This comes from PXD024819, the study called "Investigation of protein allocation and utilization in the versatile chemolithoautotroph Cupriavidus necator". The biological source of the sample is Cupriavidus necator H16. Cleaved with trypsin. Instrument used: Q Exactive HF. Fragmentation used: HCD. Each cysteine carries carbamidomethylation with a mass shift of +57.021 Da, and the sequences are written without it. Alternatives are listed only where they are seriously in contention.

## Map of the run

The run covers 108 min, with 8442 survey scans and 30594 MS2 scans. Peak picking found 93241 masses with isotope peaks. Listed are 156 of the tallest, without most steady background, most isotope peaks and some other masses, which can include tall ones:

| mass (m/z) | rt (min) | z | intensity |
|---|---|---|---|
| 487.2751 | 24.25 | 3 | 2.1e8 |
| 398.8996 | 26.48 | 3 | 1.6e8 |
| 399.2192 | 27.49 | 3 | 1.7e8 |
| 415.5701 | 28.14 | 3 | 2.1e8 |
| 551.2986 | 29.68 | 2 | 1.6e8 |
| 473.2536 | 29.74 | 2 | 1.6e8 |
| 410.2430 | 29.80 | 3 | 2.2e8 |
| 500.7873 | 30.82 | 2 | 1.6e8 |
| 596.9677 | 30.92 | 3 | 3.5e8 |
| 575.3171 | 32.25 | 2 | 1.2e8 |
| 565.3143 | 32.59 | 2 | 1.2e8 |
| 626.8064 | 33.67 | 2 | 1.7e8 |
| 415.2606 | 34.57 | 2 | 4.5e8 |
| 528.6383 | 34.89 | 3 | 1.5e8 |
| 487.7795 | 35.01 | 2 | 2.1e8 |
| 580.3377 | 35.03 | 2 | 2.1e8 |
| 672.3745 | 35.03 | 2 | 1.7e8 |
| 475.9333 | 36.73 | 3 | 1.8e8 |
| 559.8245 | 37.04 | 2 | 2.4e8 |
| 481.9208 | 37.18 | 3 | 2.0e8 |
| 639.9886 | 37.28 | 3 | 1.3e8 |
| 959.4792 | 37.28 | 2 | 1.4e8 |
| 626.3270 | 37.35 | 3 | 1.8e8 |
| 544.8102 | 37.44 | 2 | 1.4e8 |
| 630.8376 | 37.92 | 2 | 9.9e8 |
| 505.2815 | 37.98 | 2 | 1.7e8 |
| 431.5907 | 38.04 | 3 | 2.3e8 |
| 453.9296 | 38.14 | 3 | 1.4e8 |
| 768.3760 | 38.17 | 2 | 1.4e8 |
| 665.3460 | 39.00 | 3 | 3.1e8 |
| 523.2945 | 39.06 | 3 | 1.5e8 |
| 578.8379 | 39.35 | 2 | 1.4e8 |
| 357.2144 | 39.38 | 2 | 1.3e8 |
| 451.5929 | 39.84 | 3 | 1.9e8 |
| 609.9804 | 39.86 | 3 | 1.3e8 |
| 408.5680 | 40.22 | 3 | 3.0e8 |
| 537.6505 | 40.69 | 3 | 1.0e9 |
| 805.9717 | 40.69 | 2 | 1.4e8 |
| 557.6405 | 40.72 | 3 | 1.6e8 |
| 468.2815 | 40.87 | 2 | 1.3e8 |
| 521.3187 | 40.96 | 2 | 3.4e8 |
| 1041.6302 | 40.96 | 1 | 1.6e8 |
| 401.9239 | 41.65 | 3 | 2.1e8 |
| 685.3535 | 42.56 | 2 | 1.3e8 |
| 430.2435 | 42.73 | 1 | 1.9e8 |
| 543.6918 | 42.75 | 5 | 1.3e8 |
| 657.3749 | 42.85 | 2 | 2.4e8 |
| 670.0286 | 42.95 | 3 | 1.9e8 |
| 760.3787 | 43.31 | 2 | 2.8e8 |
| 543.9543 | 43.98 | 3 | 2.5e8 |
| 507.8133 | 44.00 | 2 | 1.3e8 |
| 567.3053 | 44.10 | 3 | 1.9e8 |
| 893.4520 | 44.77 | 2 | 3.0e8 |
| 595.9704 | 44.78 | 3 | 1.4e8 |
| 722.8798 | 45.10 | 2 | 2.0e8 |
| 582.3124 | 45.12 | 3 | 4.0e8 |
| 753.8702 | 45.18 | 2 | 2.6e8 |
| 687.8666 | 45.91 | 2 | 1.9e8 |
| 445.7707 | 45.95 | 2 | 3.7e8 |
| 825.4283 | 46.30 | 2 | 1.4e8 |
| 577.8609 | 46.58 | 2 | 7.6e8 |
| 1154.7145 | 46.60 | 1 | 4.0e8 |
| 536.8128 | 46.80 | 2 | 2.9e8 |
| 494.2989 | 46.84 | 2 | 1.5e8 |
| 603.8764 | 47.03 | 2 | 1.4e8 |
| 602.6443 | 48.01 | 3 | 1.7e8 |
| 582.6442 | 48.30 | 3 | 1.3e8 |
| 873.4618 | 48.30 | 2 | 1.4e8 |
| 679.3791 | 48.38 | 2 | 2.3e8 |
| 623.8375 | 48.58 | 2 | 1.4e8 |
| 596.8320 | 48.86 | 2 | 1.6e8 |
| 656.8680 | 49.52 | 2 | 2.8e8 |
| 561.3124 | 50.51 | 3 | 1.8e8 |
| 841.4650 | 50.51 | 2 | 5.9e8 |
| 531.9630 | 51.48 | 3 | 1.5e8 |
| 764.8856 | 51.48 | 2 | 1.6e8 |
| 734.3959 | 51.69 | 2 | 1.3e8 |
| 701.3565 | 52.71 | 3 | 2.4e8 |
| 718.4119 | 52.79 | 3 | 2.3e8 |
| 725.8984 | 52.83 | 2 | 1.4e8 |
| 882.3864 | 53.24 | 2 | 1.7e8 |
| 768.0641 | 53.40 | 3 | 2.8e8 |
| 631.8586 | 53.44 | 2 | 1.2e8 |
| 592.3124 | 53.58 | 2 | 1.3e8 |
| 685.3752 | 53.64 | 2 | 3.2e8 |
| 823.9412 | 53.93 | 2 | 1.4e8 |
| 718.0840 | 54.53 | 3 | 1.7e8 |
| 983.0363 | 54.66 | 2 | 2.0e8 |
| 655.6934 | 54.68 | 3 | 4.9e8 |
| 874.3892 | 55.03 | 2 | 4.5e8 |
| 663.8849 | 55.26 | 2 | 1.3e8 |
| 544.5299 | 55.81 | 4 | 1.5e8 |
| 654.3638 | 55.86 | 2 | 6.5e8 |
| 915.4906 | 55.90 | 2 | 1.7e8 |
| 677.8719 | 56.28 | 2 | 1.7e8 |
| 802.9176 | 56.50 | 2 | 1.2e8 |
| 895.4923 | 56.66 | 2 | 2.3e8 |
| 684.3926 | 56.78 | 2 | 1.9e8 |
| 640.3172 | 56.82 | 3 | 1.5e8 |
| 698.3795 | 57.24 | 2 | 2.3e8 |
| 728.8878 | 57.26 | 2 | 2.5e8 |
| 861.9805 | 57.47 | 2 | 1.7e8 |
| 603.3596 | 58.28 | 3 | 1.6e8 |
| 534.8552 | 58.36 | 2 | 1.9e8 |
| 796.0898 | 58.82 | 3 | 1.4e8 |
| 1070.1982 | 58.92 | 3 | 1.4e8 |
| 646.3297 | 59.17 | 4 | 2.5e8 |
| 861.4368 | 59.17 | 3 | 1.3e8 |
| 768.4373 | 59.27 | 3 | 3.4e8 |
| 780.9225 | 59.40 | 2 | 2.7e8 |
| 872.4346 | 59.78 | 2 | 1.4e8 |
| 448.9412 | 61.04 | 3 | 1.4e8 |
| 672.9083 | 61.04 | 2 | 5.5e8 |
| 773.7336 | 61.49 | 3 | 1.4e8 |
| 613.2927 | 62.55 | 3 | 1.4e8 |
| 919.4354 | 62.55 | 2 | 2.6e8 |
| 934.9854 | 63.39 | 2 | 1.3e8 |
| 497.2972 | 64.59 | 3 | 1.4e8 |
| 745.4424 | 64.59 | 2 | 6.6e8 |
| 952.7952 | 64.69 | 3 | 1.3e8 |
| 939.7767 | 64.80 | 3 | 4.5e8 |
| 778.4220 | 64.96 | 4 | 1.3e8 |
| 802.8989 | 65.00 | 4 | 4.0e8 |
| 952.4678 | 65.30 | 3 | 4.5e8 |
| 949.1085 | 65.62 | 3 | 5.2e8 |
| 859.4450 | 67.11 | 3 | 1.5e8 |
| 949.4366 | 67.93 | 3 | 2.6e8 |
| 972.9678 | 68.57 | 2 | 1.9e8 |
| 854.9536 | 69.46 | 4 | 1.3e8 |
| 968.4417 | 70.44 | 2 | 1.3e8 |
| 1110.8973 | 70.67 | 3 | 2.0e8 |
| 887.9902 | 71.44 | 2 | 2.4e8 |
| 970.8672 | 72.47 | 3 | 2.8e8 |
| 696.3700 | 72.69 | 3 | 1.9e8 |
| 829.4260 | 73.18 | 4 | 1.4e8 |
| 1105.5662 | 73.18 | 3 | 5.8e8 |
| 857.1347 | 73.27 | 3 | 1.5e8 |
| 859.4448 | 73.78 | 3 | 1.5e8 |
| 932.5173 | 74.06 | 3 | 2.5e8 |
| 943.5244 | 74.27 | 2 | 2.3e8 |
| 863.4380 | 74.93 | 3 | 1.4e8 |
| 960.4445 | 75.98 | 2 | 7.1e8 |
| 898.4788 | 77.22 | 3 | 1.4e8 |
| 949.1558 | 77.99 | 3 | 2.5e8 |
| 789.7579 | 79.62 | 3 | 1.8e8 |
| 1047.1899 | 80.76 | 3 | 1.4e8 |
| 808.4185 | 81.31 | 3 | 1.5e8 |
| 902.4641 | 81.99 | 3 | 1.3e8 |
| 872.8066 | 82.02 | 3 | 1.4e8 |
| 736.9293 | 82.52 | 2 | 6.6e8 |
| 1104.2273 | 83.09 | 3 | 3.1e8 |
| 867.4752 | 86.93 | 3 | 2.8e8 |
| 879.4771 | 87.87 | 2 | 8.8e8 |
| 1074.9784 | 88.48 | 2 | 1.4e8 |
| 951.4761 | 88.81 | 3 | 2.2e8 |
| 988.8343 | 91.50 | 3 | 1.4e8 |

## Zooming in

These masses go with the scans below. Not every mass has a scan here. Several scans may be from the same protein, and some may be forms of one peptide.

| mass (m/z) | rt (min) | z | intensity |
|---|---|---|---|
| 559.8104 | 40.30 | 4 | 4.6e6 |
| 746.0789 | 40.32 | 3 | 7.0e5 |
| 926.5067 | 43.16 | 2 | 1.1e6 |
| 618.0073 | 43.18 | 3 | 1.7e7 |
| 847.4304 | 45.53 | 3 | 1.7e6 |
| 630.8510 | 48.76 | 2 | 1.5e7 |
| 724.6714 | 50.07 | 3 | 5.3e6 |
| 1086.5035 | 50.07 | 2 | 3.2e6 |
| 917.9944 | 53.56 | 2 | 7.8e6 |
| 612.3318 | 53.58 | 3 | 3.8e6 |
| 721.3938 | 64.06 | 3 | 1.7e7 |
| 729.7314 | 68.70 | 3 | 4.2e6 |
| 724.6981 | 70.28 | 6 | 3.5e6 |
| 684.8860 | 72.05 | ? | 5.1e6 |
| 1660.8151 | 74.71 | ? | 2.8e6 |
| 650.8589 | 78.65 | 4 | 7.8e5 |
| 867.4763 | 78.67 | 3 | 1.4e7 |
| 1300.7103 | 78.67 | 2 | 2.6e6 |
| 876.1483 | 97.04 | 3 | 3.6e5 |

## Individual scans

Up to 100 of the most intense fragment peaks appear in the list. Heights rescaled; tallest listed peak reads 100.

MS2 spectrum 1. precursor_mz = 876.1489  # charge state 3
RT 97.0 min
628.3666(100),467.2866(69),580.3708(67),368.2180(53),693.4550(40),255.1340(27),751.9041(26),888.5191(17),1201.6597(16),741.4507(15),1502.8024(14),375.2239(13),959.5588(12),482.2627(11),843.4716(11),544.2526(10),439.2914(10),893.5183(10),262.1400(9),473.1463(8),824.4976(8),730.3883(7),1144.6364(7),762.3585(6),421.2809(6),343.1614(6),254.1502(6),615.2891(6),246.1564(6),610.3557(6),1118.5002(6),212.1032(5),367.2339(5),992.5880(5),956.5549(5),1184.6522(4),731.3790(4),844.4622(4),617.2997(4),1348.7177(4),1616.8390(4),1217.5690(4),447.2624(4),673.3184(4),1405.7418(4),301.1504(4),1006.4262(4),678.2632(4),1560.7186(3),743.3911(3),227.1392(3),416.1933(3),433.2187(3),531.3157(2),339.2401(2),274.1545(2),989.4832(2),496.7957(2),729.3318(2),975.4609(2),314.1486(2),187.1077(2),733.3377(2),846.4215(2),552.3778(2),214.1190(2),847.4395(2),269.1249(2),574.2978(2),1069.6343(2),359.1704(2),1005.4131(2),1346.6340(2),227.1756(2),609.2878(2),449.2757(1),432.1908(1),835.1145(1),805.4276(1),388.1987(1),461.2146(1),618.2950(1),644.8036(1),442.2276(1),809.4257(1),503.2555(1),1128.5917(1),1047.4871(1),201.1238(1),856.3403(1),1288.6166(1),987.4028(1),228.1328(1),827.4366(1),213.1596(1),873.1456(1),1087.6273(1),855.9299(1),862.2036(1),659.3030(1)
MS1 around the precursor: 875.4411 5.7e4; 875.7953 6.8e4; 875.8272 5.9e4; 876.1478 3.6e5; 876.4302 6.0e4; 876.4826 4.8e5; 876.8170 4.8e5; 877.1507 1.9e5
Ion assignments: 187.1077 (internal SV); 212.1032 (internal NP); 213.1596 (internal LV); 214.1190 (internal VN); 227.1392 (a2); 227.1756 (internal LL); 254.1502 (internal PGV); 255.1340 (b2); 262.1400 (y2); 269.1249 (internal NPG); 301.1504 (internal SVN); 314.1486 (internal GGQA); 359.1704 (internal PGFG); 367.2339 (internal IPGV); 368.2180 (b3); 375.2239 (y3); 416.1933 (internal NPGF); 432.1908 (internal MSVN); 439.2914 (a4); 449.2757 (b4-H2O); 467.2866 (b4); 482.2627 (internal PGVLD); 531.3157 (y5); 544.2526 (internal PGFGGQ); 552.3778 (a5); 580.3708 (b5); 610.3557 (y6-H2O); 628.3666 (y6); 693.4550 (b6); 741.4507 (y7); 743.3911 (y15-NH3++); 751.9041 (y15++); 824.4976 (b7); 888.5191 (y8); 893.5183 (b8-H2O); 959.5588 (y9); 992.5880 (b9-H2O); 1144.6364 (y11); 1201.6597 (y12); 1348.7177 (y13); 1405.7418 (y14); 1502.8024 (y15); 1616.8390 (y16)
Candidate: [+26.0157]-LDLVLLMSVNPGFGGQAFIPGVLDK [0.90]
From: Ribulose-phosphate 3-epimerase 2 (rpe2, Q04539) (or a close relative)

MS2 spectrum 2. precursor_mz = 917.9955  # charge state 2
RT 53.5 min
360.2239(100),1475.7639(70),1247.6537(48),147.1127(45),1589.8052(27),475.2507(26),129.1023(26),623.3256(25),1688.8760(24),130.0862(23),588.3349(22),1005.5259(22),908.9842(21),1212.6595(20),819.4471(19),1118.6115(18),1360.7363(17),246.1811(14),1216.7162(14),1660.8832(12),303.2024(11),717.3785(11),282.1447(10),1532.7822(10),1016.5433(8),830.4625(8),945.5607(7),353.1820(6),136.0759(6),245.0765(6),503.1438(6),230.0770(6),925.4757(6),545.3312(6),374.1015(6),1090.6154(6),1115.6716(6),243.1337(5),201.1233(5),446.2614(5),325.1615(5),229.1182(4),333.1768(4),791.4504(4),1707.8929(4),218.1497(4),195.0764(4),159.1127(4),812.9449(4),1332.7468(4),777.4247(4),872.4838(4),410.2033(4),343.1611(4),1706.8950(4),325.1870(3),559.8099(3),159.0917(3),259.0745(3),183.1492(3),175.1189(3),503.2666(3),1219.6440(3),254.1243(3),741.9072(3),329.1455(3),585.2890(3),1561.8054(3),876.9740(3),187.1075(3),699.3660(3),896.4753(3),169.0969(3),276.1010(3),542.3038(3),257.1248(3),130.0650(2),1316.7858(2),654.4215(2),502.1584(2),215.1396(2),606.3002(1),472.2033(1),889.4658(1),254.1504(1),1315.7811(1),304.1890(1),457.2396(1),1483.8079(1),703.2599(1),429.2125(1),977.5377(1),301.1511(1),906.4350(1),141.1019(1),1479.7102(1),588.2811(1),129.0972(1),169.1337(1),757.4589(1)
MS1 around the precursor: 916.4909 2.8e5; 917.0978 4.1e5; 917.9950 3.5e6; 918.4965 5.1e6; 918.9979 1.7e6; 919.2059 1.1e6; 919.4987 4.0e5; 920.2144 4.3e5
Ion assignments: 129.1023 (y1-H2O); 130.0862 (y1-NH3); 147.1127 (y1); 159.0917 (imm. W); 201.1233 (internal ID-CO); 215.1396 (internal LE-CO); 229.1182 (internal ID); 230.0770 (internal DGG); 243.1337 (internal LE); 246.1811 (y2); 254.1504 (a3); 257.1248 (internal AAGG); 282.1447 (b3); 303.2024 (y3); 325.1870 (a4); 329.1455 (internal DGGV); 343.1611 (internal IDGG); 353.1820 (b4); 360.2239 (y4); 410.2033 (b5); 429.2125 (internal WLE); 457.2396 (y5-H2O); 475.2507 (y5); 503.2666 (b10++); 559.8099 (b11++); 588.3349 (y6); 606.3002 (b7-NH3); 623.3256 (b7); 699.3660 (y7-H2O); 717.3785 (y7); 741.9072 (y14++); 777.4247 (y15++); 791.4504 (a9); 812.9449 (y16++); 819.4471 (b9); 830.4625 (y8); 908.9842 (precursor-H2O++); 977.5377 (a10); 1005.5259 (b10); 1016.5433 (y9); 1090.6154 (a11); 1118.6115 (b11); 1212.6595 (y11); 1247.6537 (b12); 1332.7468 (a13); 1360.7363 (b13); 1475.7639 (b14); 1532.7822 (b15); 1561.8054 (a16); 1589.8052 (b16); 1660.8832 (a17); 1688.8760 (b17)
Candidate: [-17.0265]-QVAAGGRPVWLEIDGGVK [0.99]
From: Ribulose-phosphate 3-epimerase 2 (rpe2, Q04539)

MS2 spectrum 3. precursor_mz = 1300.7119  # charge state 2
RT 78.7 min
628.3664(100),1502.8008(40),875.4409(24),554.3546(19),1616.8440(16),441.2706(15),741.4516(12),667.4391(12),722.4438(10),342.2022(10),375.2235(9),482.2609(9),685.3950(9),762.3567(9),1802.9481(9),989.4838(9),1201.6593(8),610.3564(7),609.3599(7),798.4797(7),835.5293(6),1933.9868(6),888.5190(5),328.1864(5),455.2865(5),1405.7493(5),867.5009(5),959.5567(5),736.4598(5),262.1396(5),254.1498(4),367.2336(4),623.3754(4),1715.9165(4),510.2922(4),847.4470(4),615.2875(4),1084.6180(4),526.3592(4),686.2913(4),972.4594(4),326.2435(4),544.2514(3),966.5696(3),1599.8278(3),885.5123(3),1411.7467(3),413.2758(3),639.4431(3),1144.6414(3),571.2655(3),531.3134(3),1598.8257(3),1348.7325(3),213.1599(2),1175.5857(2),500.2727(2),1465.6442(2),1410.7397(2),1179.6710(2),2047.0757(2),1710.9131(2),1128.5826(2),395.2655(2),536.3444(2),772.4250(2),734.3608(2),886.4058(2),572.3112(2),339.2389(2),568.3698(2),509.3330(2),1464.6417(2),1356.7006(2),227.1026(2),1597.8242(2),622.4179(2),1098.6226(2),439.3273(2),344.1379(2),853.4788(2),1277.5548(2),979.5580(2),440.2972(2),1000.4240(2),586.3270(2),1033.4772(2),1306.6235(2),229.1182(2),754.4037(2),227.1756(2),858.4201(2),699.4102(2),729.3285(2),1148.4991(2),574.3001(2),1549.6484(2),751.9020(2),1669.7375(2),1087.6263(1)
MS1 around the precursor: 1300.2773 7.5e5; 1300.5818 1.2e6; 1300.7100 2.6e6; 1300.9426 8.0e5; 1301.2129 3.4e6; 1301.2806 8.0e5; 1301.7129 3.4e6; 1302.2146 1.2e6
Against scan 1, the neutral mass is about 26.02 Da lighter. Shared peaks include scan 1's y9, y11, y12, y13, y14, y15, y15++ and y16. Moved by the same mass: scan 1's b2 to 229.1182, b3 to 342.2022, b4 to 441.2706, b5 to 554.3546, b6 to 667.4391.
Ion assignments: 213.1599 (internal LV); 227.1756 (internal LL); 229.1182 (b2); 254.1498 (internal PGV); 262.1396 (y2); 326.2435 (internal LVL); 328.1864 (internal DLV); 342.2022 (b3); 367.2336 (internal IPGV); 375.2235 (y3); 413.2758 (a4); 439.3273 (internal LVLL); 441.2706 (b4); 482.2609 (internal PGVLD); 526.3592 (a5); 531.3134 (y5); 536.3444 (b5-H2O); 544.2514 (internal PGFGGQ); 554.3546 (b5); 610.3564 (y6-H2O); 628.3664 (y6); 639.4431 (a6); 667.4391 (b6); 741.4516 (y7); 751.9020 (y15++); 798.4797 (b7); 867.5009 (b8-H2O); 885.5123 (b8); 888.5190 (y8); 959.5567 (y9); 966.5696 (b9-H2O); 1098.6226 (b10); 1144.6414 (y11); 1201.6593 (y12); 1348.7325 (y13); 1405.7493 (y14); 1502.8008 (y15); 1598.8257 (y16-H2O); 1599.8278 (y16-NH3); 1616.8440 (y16); 1715.9165 (y17); 1802.9481 (y18); 1933.9868 (y19); 2047.0757 (y20)
Candidate: LDLVLLMSVNPGFGGQAFIPGVLDK [0.99]
From: Ribulose-phosphate 3-epimerase 2 (rpe2, Q04539) (or a close relative)

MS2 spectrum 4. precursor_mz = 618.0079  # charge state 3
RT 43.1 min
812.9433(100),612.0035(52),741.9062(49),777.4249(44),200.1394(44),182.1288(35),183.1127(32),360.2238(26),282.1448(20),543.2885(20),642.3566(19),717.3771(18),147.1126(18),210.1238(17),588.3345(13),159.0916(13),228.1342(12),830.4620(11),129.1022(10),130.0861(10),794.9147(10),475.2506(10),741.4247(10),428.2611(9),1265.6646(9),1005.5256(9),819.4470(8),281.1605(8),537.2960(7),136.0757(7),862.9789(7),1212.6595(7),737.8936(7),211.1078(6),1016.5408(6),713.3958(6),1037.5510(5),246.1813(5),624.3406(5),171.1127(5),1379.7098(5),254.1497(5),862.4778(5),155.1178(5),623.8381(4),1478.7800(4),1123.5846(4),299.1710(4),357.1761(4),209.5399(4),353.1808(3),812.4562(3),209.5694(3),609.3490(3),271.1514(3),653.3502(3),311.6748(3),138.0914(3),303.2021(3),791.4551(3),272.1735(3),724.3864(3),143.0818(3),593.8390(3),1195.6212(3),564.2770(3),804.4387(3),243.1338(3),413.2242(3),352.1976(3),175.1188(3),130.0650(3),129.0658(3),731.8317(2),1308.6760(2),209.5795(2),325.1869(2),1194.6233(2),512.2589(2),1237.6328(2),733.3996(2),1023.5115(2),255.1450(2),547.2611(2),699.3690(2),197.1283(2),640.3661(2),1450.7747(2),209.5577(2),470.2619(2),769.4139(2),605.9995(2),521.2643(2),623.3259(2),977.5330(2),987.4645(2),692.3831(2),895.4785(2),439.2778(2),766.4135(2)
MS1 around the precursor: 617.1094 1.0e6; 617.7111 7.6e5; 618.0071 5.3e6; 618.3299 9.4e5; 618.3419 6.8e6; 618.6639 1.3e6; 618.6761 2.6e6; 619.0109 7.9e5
Relative to scan 2, this peptide measures about 17.03 Da heavier. The peaks in common include that scan's y6, y7, y8, y9, y11, y14++, y15++ and y16++. Moved by the same mass: that scan's b3 to 299.1710.
Ion assignments: 129.0658 (internal AG); 129.1022 (y1-H2O); 130.0861 (y1-NH3); 143.0818 (internal AA); 147.1126 (y1); 159.0916 (imm. W); 171.1127 (internal VA); 197.1283 (internal PV); 200.1394 (a2); 210.1238 (b2-H2O); 211.1078 (b2-NH3); 228.1342 (b2); 243.1338 (internal LE); 246.1813 (y2); 271.1514 (internal GGR); 281.1605 (b3-H2O); 282.1448 (b3-NH3); 299.1710 (b3); 303.2021 (y3); 311.6748 (b7-H2O++); 352.1976 (b4-H2O); 353.1808 (b4-NH3); 360.2238 (y4); 475.2506 (y5); 588.3345 (y6); 612.0035 (precursor-H2O+++); 623.3259 (b7-NH3); 623.8381 (b12-H2O++); 624.3406 (b12-H2O++ isotope); 699.3690 (y7-H2O); 713.3958 (y13++); 717.3771 (y7); 733.3996 (y14-NH3++); 737.8936 (b14-H2O++); 741.9062 (y14++); 777.4249 (y15++); 794.9147 (b16-H2O++); 812.4562 (y8-H2O); 812.9433 (y16++); 819.4470 (b9-NH3); 830.4620 (y8); 862.4778 (y17++); 862.9789 (y17++ isotope); 1005.5256 (b10-NH3); 1016.5408 (y9); 1212.6595 (y11)
Candidate: QVAAGGRPVWLEIDGGVK [0.99]
From: Ribulose-phosphate 3-epimerase 2 (rpe2, Q04539)

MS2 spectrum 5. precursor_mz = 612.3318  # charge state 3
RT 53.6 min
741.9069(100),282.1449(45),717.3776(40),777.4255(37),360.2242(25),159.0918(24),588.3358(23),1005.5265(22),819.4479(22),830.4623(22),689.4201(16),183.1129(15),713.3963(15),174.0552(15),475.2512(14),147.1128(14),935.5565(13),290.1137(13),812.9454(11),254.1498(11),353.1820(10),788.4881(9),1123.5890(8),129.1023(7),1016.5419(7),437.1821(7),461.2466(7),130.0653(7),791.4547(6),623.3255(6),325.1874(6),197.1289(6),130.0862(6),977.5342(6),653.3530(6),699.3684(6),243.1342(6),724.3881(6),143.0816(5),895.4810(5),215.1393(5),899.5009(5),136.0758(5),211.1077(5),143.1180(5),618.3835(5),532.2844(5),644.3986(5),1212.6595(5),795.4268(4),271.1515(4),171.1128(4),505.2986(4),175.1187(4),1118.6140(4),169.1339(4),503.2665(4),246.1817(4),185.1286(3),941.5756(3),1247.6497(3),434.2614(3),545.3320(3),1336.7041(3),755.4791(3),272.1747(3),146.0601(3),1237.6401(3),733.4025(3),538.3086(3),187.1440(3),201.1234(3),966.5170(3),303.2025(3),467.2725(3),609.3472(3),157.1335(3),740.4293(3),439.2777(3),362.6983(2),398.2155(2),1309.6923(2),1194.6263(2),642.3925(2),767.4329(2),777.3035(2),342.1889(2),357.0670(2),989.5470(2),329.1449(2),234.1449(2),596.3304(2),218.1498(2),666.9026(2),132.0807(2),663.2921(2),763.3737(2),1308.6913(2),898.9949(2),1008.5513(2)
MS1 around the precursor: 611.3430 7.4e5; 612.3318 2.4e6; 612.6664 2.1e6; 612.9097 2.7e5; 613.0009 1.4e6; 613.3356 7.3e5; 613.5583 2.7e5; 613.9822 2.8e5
The same neutral mass as scan 2, at another charge and at about the same time. Shared peaks include scan 2's y6, y7, y8, y9, y11, y14++, y15++ and y16++.
Ion assignments: 129.1023 (y1-H2O); 130.0862 (y1-NH3); 143.0816 (internal AA); 143.1180 (internal VA-CO); 147.1128 (y1); 159.0918 (imm. W); 169.1339 (internal PV-CO); 171.1128 (internal VA); 183.1129 (a2); 197.1289 (internal PV); 211.1077 (b2); 215.1393 (internal LE-CO); 243.1342 (internal LE); 246.1817 (y2); 254.1498 (a3); 271.1515 (internal GGR); 282.1449 (b3); 303.2025 (y3); 325.1874 (a4); 329.1449 (internal DGGV); 342.1889 (internal AGGR); 353.1820 (b4); 360.2242 (y4); 475.2512 (y5); 503.2665 (b10++); 588.3358 (y6); 623.3255 (b7); 699.3684 (y7-H2O); 713.3963 (y13++); 717.3776 (y7); 741.9069 (y14++); 777.4255 (y15++); 791.4547 (a9); 812.9454 (y16++); 819.4479 (b9); 830.4623 (y8); 977.5342 (a10); 1005.5265 (b10); 1016.5419 (y9); 1118.6140 (b11); 1212.6595 (y11); 1247.6497 (b12)
Candidate: [-17.0265]-QVAAGGRPVWLEIDGGVK [0.99]
From: Ribulose-phosphate 3-epimerase 2 (rpe2, Q04539)

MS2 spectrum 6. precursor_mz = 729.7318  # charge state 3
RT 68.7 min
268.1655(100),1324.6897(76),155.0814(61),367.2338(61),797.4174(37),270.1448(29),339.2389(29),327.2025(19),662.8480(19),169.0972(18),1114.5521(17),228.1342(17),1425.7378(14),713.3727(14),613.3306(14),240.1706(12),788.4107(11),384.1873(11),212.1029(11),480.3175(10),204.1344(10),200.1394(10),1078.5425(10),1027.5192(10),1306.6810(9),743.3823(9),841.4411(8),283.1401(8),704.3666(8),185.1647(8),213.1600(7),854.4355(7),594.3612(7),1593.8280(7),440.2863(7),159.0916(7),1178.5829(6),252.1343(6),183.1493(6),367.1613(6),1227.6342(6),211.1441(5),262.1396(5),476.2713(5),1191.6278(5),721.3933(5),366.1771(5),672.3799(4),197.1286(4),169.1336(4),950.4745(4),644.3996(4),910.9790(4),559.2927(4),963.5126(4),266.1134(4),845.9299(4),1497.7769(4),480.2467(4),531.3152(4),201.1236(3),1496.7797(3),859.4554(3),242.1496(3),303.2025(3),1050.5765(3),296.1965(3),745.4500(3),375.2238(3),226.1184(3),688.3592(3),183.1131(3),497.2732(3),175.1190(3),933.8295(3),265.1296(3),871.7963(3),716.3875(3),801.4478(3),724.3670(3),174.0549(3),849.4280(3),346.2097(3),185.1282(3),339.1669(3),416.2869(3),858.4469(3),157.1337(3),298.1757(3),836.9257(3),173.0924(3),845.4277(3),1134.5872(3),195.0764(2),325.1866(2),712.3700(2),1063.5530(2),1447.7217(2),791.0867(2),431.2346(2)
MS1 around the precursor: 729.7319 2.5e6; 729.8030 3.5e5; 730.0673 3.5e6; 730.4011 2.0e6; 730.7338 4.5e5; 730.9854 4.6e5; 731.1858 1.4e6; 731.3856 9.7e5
Ion assignments: 155.0814 (b2); 159.0916 (imm. W); 169.0972 (internal PA); 173.0924 (internal AT); 183.1131 (internal LS-H2O); 183.1493 (internal PL-CO); 185.1647 (internal LV-CO); 200.1394 (internal LN-CO); 201.1236 (internal LS); 211.1441 (internal PL); 212.1029 (internal NP); 213.1600 (internal LV); 228.1342 (internal LN); 240.1706 (a3); 252.1343 (internal PAT-H2O); 262.1396 (y2); 268.1655 (b3); 270.1448 (internal PAT); 283.1401 (internal NPA); 298.1757 (internal PLS); 325.1866 (internal LNP); 327.2025 (internal VLN); 339.2389 (a4); 366.1771 (internal LDH); 367.2338 (b4); 375.2238 (y3); 384.1873 (internal NPAT); 440.2863 (internal LVLN); 476.2713 (y4); 480.3175 (b5); 594.3612 (b6); 613.3306 (y5); 662.8480 (y11++); 704.3666 (y12-H2O++); 712.3700 (internal PLSWLD); 713.3727 (y12++); 788.4107 (y14-H2O++); 797.4174 (y14++); 841.4411 (y7); 845.4277 (y15-H2O++); 845.9299 (y15-NH3++); 854.4355 (y15++); 910.9790 (y16++); 1027.5192 (y8); 1114.5521 (y9); 1227.6342 (y10); 1306.6810 (y11-H2O); 1324.6897 (y11); 1425.7378 (y12); 1496.7797 (y13); 1497.7769 (y13 isotope); 1593.8280 (y14)
Candidate: [+26.0157]-AGLVLNPATPLSWLDHTLDK [0.90]
From: Ribulose-phosphate 3-epimerase 2 (rpe2, Q04539)

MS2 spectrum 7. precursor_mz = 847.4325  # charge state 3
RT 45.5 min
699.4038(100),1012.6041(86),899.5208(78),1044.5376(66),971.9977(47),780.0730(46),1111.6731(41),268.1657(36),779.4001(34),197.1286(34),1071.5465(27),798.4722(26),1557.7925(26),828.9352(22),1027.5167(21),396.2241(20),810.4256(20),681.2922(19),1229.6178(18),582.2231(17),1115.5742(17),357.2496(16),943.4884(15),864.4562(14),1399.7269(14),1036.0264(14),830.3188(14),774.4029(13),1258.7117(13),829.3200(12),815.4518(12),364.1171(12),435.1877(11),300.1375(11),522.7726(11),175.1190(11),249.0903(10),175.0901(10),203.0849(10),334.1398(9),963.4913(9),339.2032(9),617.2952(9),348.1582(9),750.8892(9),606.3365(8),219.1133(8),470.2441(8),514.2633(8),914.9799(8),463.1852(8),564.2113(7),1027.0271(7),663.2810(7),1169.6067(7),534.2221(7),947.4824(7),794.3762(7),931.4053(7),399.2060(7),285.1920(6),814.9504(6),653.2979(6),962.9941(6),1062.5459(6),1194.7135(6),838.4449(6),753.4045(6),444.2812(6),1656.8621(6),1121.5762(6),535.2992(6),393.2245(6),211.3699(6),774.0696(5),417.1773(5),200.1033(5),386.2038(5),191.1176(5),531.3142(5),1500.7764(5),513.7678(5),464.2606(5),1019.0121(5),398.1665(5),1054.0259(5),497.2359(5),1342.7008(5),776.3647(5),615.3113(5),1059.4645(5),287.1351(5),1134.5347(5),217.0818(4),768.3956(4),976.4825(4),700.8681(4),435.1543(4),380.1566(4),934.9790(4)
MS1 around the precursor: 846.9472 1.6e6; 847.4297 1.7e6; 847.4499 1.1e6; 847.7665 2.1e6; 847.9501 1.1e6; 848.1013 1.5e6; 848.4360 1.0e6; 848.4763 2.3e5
Ion assignments: 175.0901 (a2); 175.1190 (y1); 203.0849 (b2); 268.1657 (internal PVA); 287.1351 (internal GGTA); 300.1375 (b3); 386.2038 (internal TGLN); 393.2245 (y3); 396.2241 (internal PVAQ); 399.2060 (b4); 464.2606 (y4); 470.2441 (b5); 514.2633 (y10-NH3++); 522.7726 (y10++); 535.2992 (y5); 606.3365 (y6); 615.3113 (y12++); 750.8892 (y15++); 753.4045 (y7); 779.4001 (y16++); 780.0730 (y25+++); 810.4256 (y8); 828.9352 (y17++); 864.4562 (y18++); 914.9799 (y19++); 934.9790 (y20-NH3++); 943.4884 (y20++); 947.4824 (y9); 962.9941 (y21-H2O++); 963.4913 (y21-NH3++); 971.9977 (y21++); 1027.0271 (y22-H2O++); 1027.5167 (y10-NH3); 1036.0264 (y22++); 1044.5376 (y10); 1062.5459 (y23-H2O++); 1071.5465 (y23++); 1115.5742 (y11); 1169.6067 (y25++); 1229.6178 (y12); 1342.7008 (y13); 1399.7269 (y14); 1500.7764 (y15); 1557.7925 (y16); 1656.8621 (y17)
Candidate: AMPVAQGGTAVGTGLNAPHGFAAAFAR [0.99]
From: Fumarate hydratase class II (fumC, Q0K515)

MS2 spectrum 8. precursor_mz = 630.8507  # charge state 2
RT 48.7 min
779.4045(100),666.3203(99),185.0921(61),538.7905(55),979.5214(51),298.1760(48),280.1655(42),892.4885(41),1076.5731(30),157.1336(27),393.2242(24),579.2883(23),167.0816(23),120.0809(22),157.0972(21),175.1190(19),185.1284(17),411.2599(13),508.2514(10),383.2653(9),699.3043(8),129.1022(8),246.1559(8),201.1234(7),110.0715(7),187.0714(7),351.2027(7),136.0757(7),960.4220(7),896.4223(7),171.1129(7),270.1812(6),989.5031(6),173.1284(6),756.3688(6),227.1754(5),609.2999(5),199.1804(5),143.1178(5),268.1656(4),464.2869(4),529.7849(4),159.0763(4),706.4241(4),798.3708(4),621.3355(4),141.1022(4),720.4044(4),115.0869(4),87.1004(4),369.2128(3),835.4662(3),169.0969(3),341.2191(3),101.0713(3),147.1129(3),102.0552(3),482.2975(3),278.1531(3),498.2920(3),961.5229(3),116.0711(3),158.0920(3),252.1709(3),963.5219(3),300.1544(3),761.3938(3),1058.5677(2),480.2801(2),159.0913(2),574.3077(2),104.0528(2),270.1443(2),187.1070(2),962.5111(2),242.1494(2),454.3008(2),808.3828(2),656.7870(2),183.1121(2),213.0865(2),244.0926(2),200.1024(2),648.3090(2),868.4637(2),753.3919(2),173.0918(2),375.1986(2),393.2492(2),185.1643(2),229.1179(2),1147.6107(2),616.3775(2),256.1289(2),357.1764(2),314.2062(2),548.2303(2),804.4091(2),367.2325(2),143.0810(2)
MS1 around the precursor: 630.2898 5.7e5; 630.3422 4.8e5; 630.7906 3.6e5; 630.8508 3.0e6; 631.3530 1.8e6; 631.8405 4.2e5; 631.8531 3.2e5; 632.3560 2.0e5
Ion assignments: 120.0809 (imm. F); 141.1022 (internal AP-CO); 157.0972 (internal PS-CO); 157.1336 (a2); 158.0920 (y1-NH3); 159.0763 (internal SA); 167.0816 (internal PS-H2O); 169.0969 (internal AP); 173.1284 (internal SI-CO); 175.1190 (y1); 183.1121 (internal SI-H2O); 185.0921 (internal PS); 185.1284 (b2); 187.0714 (internal AD); 199.1804 (internal IL-CO); 201.1234 (internal SI); 227.1754 (internal IL); 246.1559 (y2); 256.1289 (internal APS); 280.1655 (internal PSI-H2O); 298.1760 (internal PSI); 314.2062 (internal SIL); 341.2191 (a4); 351.2027 (b4-H2O); 369.2128 (b4); 393.2242 (y3); 411.2599 (internal PSIL); 454.3008 (a5); 464.2869 (b5-H2O); 482.2975 (b5); 498.2920 (internal PSILS); 508.2514 (y4); 529.7849 (y10-H2O++); 538.7905 (y10++); 574.3077 (y11++); 579.2883 (y5); 648.3090 (y6-H2O); 666.3203 (y6); 761.3938 (y7-H2O); 779.4045 (y7); 892.4885 (y8); 979.5214 (y9); 1058.5677 (y10-H2O); 1076.5731 (y10); 1147.6107 (y11)
Candidate: LAPSILSADFAR [0.50]; alternatively IAPSILSADFAR [0.50]
From: Ribulose-phosphate 3-epimerase 2 (rpe2, Q04539) (or a close relative)

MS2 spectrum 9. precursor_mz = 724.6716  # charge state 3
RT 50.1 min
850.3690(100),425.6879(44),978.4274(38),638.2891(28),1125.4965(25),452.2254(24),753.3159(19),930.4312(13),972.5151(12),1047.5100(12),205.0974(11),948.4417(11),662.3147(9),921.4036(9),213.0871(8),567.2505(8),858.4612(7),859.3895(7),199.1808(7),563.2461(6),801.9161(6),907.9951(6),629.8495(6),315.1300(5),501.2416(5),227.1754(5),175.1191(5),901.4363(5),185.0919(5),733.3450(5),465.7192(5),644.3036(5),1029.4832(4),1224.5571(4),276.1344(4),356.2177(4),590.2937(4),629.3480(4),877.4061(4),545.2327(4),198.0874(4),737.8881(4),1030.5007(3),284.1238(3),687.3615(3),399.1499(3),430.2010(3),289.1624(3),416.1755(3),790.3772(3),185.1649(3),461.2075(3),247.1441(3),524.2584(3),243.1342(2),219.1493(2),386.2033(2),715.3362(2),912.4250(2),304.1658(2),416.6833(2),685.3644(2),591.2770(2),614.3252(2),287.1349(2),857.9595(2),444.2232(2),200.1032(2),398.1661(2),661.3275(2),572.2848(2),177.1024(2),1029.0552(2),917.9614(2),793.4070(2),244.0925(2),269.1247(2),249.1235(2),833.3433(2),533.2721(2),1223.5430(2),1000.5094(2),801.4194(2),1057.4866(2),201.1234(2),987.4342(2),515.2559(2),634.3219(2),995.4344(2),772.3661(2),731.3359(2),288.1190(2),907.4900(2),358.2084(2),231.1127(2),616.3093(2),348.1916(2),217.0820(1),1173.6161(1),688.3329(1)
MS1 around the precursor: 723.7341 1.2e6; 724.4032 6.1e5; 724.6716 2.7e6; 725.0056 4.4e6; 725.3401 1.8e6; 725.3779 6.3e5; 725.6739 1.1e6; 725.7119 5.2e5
Ion assignments: 175.1191 (y1); 177.1024 (internal FG-CO); 185.0919 (internal PD-CO); 200.1032 (b3); 205.0974 (internal FG); 213.0871 (internal PD); 217.0820 (internal DT); 219.1493 (internal FV-CO); 231.1127 (internal TF-H2O); 244.0925 (internal GAD); 247.1441 (internal FV); 249.1235 (internal TF); 276.1344 (internal FGA); 284.1238 (internal APD); 287.1349 (a4); 288.1190 (internal ADT); 304.1658 (internal VFG); 315.1300 (b4); 348.1916 (internal TFV); 398.1661 (b5-H2O); 399.1499 (internal PDAD); 416.1755 (b5); 416.6833 (y8-H2O++); 425.6879 (y8++); 452.2254 (y4); 461.2075 (y9++); 545.2327 (b6-H2O); 563.2461 (b6); 567.2505 (y5); 634.3219 (a7); 638.2891 (y6); 644.3036 (b7-H2O); 662.3147 (b7); 715.3362 (b8-H2O); 733.3450 (b8); 753.3159 (y7); 772.3661 (b9-H2O); 790.3772 (b9); 833.3433 (y8-NH3); 850.3690 (y8); 859.3895 (b10-H2O); 877.4061 (b10); 921.4036 (y9); 930.4312 (b11-H2O); 948.4417 (b11); 978.4274 (y10); 1047.5100 (b12); 1125.4965 (y11); 1224.5571 (y12)
Candidate: AGADTFVAGSAVFGAPDADGGYR [0.99]
From: Ribulose-phosphate 3-epimerase 2 (rpe2, Q04539)
Likely co-fragmented peptide: AKEELIEFGGVVSEALPDNR/3 at m/z 725.04, with 289.1624 (y2); 501.2416 (y4); 614.3252 (y5); 685.3644 (y6); 901.4363 (y8); 1000.5094 (y9); 1173.6161 (b11)

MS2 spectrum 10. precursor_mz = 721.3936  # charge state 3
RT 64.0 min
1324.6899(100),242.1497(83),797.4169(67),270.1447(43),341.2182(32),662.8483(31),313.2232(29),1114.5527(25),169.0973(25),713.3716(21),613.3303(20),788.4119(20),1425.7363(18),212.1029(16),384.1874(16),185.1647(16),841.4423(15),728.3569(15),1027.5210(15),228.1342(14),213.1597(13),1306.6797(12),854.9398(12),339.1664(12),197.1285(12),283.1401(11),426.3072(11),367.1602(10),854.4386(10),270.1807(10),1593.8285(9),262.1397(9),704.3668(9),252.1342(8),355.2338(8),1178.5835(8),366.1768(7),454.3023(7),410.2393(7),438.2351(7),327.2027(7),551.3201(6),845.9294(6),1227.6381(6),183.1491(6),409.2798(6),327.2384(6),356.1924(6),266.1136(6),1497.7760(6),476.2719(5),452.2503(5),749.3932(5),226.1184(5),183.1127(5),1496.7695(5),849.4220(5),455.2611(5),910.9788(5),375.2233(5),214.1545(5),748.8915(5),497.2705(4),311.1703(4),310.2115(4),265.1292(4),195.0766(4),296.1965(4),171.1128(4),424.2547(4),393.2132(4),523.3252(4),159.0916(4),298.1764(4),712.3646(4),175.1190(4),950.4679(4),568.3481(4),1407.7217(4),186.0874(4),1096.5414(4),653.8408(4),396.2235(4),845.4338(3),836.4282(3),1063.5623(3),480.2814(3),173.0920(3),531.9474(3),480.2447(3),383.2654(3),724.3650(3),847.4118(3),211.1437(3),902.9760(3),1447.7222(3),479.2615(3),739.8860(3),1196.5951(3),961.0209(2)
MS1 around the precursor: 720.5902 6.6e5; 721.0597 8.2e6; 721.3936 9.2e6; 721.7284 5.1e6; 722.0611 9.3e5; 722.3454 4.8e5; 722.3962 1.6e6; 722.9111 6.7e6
Ion assignments: 159.0916 (imm. W); 169.0973 (internal PA); 171.1128 (internal GL); 173.0920 (internal AT); 183.1491 (internal PL-CO); 185.1647 (internal LV-CO); 211.1437 (internal PL); 212.1029 (internal NP); 213.1597 (internal LV); 214.1545 (a3); 228.1342 (internal LN); 242.1497 (b3); 252.1342 (internal PAT-H2O); 262.1397 (y2); 270.1447 (internal PAT); 270.1807 (internal GLV); 283.1401 (internal NPA); 298.1764 (internal PLS); 313.2232 (a4); 327.2027 (internal VLN); 341.2182 (b4); 366.1768 (internal LDH); 375.2233 (y3); 383.2654 (internal GLVL); 384.1874 (internal NPAT); 396.2235 (internal LNPA); 424.2547 (internal VLNP); 426.3072 (a5); 454.3023 (b5); 476.2719 (y4); 480.2814 (internal PATPL); 551.3201 (b6-NH3); 568.3481 (b6); 613.3303 (y5); 653.8408 (y11-H2O++); 662.8483 (y11++); 704.3668 (y12-H2O++); 712.3646 (internal PLSWLD); 713.3716 (y12++); 728.3569 (y6); 739.8860 (y13-H2O++); 748.8915 (y13++); 749.3932 (y13++ isotope); 788.4119 (y14-H2O++); 797.4169 (y14++); 841.4423 (y7); 845.4338 (y15-H2O++); 845.9294 (y15-NH3++); 854.4386 (y15++); 854.9398 (y15++ isotope); 910.9788 (y16++); 1027.5210 (y8); 1096.5414 (y9-H2O); 1114.5527 (y9); 1227.6381 (y10); 1306.6797 (y11-H2O); 1324.6899 (y11); 1407.7217 (y12-H2O); 1425.7363 (y12); 1496.7695 (y13); 1497.7760 (y13 isotope); 1593.8285 (y14)
Candidate: AGLVLNPATPLSWLDHTLDK with an M+1 precursor [0.99]
From: Ribulose-phosphate 3-epimerase 2 (rpe2, Q04539)

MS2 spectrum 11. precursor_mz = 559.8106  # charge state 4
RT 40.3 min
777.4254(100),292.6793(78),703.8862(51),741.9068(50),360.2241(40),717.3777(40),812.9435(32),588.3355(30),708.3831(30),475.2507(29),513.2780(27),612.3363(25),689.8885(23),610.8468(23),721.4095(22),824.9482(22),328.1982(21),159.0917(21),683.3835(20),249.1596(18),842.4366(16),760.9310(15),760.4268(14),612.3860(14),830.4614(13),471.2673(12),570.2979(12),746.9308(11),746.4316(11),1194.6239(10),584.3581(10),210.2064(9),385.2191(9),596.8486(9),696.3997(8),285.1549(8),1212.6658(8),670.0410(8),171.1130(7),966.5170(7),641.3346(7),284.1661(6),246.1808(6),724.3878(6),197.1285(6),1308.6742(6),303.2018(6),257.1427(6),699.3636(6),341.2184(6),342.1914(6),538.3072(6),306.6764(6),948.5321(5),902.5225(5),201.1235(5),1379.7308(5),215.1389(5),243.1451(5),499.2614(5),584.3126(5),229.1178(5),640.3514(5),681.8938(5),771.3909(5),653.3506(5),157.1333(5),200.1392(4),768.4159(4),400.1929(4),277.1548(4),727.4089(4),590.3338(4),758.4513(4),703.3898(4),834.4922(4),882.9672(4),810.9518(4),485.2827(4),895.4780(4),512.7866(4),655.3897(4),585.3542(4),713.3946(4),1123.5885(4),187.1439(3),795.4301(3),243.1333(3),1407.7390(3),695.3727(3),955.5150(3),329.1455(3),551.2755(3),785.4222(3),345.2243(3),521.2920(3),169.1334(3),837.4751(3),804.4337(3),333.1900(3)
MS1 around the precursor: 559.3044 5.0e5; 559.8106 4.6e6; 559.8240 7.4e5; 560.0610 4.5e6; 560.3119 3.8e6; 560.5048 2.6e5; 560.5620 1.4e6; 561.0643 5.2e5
Compared with scan 4, this peptide measures about 384.21 Da heavier. Shared peaks include that scan's y6, y7, y8, y11, y13++, y14++, y15++ and y16++. Moved by the same mass: that scan's b3 to 683.3835 (b6 here).
Ion assignments: 159.0917 (imm. W); 169.1334 (internal PV-CO); 171.1130 (internal VA); 197.1285 (internal PV); 201.1235 (a2); 215.1389 (internal LE-CO); 229.1178 (b2); 243.1333 (internal LE); 246.1808 (y2); 257.1427 (b4++); 303.2018 (y3); 306.6764 (b5++); 329.1455 (internal DGGV); 333.1900 (b6-H2O++); 342.1914 (b6++); 360.2241 (y4); 385.2191 (b3); 400.1929 (internal DRQ); 475.2507 (y5); 485.2827 (a4); 499.2614 (internal DRQV); 512.7866 (b10++); 513.2780 (b4); 588.3355 (y6); 610.8468 (b12++); 655.3897 (a6); 670.0410 (y19+++); 683.3835 (b6); 695.3727 (b13-NH3++); 699.3636 (y7-H2O); 703.8862 (b13++); 708.3831 (y20+++); 713.3946 (y13++); 717.3777 (y7); 741.9068 (y14++); 760.4268 (b14++); 760.9310 (b14++ isotope); 768.4159 (y15-H2O++); 777.4254 (y15++); 804.4337 (y16-NH3++); 812.9435 (y16++); 824.9482 (b15++); 830.4614 (y8); 1212.6658 (y11)
Candidate: IDRQVAAGGRPVWLEIDGGVK [0.99]
From: Ribulose-phosphate 3-epimerase 2 (rpe2, Q04539)

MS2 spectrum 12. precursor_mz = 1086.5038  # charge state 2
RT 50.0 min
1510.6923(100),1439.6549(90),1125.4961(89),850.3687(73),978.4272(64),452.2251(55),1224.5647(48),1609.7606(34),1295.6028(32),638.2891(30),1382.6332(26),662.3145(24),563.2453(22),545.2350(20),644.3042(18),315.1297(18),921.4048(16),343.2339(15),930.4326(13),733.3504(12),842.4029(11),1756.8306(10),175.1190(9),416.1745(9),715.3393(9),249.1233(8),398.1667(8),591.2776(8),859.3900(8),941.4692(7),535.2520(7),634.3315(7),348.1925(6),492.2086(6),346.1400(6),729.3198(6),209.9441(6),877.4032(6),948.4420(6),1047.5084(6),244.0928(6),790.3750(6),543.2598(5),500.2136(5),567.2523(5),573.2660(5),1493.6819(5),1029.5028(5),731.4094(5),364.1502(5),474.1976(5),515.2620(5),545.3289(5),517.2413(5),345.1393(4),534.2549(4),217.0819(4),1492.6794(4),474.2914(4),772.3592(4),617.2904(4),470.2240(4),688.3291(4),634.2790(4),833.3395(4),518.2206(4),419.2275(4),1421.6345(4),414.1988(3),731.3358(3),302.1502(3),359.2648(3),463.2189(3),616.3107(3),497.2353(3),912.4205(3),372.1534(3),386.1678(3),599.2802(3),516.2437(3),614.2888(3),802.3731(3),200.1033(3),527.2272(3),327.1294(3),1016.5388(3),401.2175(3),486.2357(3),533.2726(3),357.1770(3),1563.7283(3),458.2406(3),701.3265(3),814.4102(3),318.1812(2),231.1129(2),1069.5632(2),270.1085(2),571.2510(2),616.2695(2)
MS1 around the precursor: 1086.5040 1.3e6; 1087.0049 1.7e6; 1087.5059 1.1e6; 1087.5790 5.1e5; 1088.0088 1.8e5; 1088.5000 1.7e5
Same neutral mass as scan 9, in a different charge state and at about the same time. Shared peaks include that scan's y4, y5, y6, y8, y9, y10, y11 and y12.
Ion assignments: 175.1190 (y1); 200.1033 (b3); 217.0819 (internal DT); 231.1129 (internal TF-H2O); 244.0928 (internal GAD); 249.1233 (internal TF); 315.1297 (b4); 318.1812 (internal FVA); 345.1393 (internal GADT); 346.1400 (internal DTF-H2O); 348.1925 (internal TFV); 364.1502 (internal DTF); 398.1667 (b5-H2O); 416.1745 (b5); 419.2275 (internal TFVA); 452.2251 (y4); 463.2189 (internal DTFV); 535.2520 (a6); 545.2350 (b6-H2O); 563.2453 (b6); 567.2523 (y5); 638.2891 (y6); 644.3042 (b7-H2O); 662.3145 (b7); 715.3393 (b8-H2O); 733.3504 (b8); 772.3592 (b9-H2O); 790.3750 (b9); 833.3395 (y8-NH3); 850.3687 (y8); 859.3900 (b10-H2O); 877.4032 (b10); 921.4048 (y9); 930.4326 (b11-H2O); 948.4420 (b11); 978.4272 (y10); 1029.5028 (b12-H2O); 1047.5084 (b12); 1125.4961 (y11); 1224.5647 (y12); 1295.6028 (y13); 1382.6332 (y14); 1421.6345 (y15-H2O); 1439.6549 (y15); 1492.6794 (y16-H2O); 1493.6819 (y16-H2O isotope); 1510.6923 (y16); 1609.7606 (y17); 1756.8306 (y18)
Candidate: AGADTFVAGSAVFGAPDADGGYR [0.99]
From: Ribulose-phosphate 3-epimerase 2 (rpe2, Q04539)

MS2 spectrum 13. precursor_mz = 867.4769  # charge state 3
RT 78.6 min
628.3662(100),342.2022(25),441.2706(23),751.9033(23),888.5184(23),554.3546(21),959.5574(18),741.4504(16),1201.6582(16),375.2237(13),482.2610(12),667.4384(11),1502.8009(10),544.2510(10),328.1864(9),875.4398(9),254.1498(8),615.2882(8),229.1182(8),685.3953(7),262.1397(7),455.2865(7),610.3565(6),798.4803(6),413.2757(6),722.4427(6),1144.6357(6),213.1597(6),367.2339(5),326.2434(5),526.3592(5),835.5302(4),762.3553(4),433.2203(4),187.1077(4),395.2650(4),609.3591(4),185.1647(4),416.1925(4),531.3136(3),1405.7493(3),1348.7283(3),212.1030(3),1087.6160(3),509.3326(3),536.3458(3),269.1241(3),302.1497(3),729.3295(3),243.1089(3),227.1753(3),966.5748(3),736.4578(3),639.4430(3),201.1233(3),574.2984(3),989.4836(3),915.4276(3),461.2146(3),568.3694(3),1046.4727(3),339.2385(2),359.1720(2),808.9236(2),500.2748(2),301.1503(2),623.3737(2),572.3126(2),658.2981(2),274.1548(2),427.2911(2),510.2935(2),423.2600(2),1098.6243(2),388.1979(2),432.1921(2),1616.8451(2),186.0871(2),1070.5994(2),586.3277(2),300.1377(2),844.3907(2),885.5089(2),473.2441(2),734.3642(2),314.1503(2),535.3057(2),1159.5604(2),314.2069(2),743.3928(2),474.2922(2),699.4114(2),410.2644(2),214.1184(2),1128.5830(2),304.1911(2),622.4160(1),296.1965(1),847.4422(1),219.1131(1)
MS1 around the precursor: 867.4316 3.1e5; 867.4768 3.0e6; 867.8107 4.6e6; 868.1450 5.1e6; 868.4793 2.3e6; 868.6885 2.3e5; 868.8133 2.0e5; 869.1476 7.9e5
Same neutral mass as scan 3, in a different charge state and at about the same time. The peaks in common include scan 3's y9, y11, y12, y13, y14, y15, y15++ and y16.
Ion assignments: 185.1647 (internal LV-CO); 186.0871 (internal GQ); 187.1077 (internal SV); 201.1233 (a2); 212.1030 (internal NP); 213.1597 (internal LV); 214.1184 (internal VN); 219.1131 (internal AF); 227.1753 (internal LL); 229.1182 (b2); 243.1089 (internal GGQ); 254.1498 (internal PGV); 262.1397 (y2); 269.1241 (internal NPG); 301.1503 (internal SVN); 302.1497 (internal PGF); 314.2069 (a3); 326.2434 (internal LVL); 328.1864 (internal DLV); 342.2022 (b3); 359.1720 (internal PGFG); 367.2339 (internal IPGV); 375.2237 (y3); 413.2757 (a4); 416.1925 (internal NPGF); 423.2600 (b4-H2O); 432.1921 (internal MSVN); 441.2706 (b4); 474.2922 (y4); 482.2610 (internal PGVLD); 526.3592 (a5); 531.3136 (y5); 535.3057 (y10-H2O++); 536.3458 (b5-H2O); 544.2510 (internal PGFGGQ); 554.3546 (b5); 610.3565 (y6-H2O); 628.3662 (y6); 639.4430 (a6); 667.4384 (b6); 741.4504 (y7); 743.3928 (y15-NH3++); 751.9033 (y15++); 798.4803 (b7); 808.9236 (y16++); 885.5089 (b8); 888.5184 (y8); 959.5574 (y9); 966.5748 (b9-H2O); 1087.6160 (y10); 1098.6243 (b10); 1144.6357 (y11); 1201.6582 (y12); 1348.7283 (y13); 1405.7493 (y14); 1502.8009 (y15); 1616.8451 (y16)
Candidate: LDLVLLMSVNPGFGGQAFIPGVLDK [0.99]
From: Ribulose-phosphate 3-epimerase 2 (rpe2, Q04539) (or a close relative)

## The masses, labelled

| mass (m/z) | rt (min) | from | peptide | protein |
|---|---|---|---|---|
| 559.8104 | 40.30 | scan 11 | IDRQVAAGGRPVWLEIDGGVK | rpe2 |
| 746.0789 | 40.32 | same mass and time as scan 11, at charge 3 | IDRQVAAGGRPVWLEIDGGVK | rpe2 |
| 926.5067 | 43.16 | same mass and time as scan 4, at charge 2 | QVAAGGRPVWLEIDGGVK | rpe2 |
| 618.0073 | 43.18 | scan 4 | QVAAGGRPVWLEIDGGVK | rpe2 |
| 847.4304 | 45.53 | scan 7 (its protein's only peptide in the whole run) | AMPVAQGGTAVGTGLNAPHGFAAAFAR | fumC (rests on one peptide) |
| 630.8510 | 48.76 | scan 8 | LAPSILSADFAR (I or L uncertain) | rpe2 (or a close relative) |
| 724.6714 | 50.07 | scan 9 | AGADTFVAGSAVFGAPDADGGYR | rpe2 |
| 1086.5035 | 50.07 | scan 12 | AGADTFVAGSAVFGAPDADGGYR | rpe2 |
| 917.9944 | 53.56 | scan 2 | [-17.0265]-QVAAGGRPVWLEIDGGVK | rpe2 |
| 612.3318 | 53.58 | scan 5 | [-17.0265]-QVAAGGRPVWLEIDGGVK | rpe2 |
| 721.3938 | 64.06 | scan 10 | AGLVLNPATPLSWLDHTLDK with an M+1 precursor | rpe2 |
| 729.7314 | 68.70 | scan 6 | [+26.0157]-AGLVLNPATPLSWLDHTLDK | rpe2 |
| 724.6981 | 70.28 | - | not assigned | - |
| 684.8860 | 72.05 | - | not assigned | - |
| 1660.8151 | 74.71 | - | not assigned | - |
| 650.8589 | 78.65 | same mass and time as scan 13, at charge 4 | LDLVLLMSVNPGFGGQAFIPGVLDK | rpe2 (or a close relative) |
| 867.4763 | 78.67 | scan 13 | LDLVLLMSVNPGFGGQAFIPGVLDK | rpe2 (or a close relative) |
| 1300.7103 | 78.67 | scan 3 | LDLVLLMSVNPGFGGQAFIPGVLDK | rpe2 (or a close relative) |
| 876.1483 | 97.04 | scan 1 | [+26.0157]-LDLVLLMSVNPGFGGQAFIPGVLDK | rpe2 (or a close relative) |

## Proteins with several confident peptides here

- Scans 1, 2, 3, 4, 5, 6, 8, 9, 10, 11, 12 and 13: 6 peptides of Ribulose-phosphate 3-epimerase 2 (rpe2, Q04539). These scans cover residues 18-29, 124-168, 176-196 and 206-228 of its 241 residues. 2 of the peptides could also come from a close relative.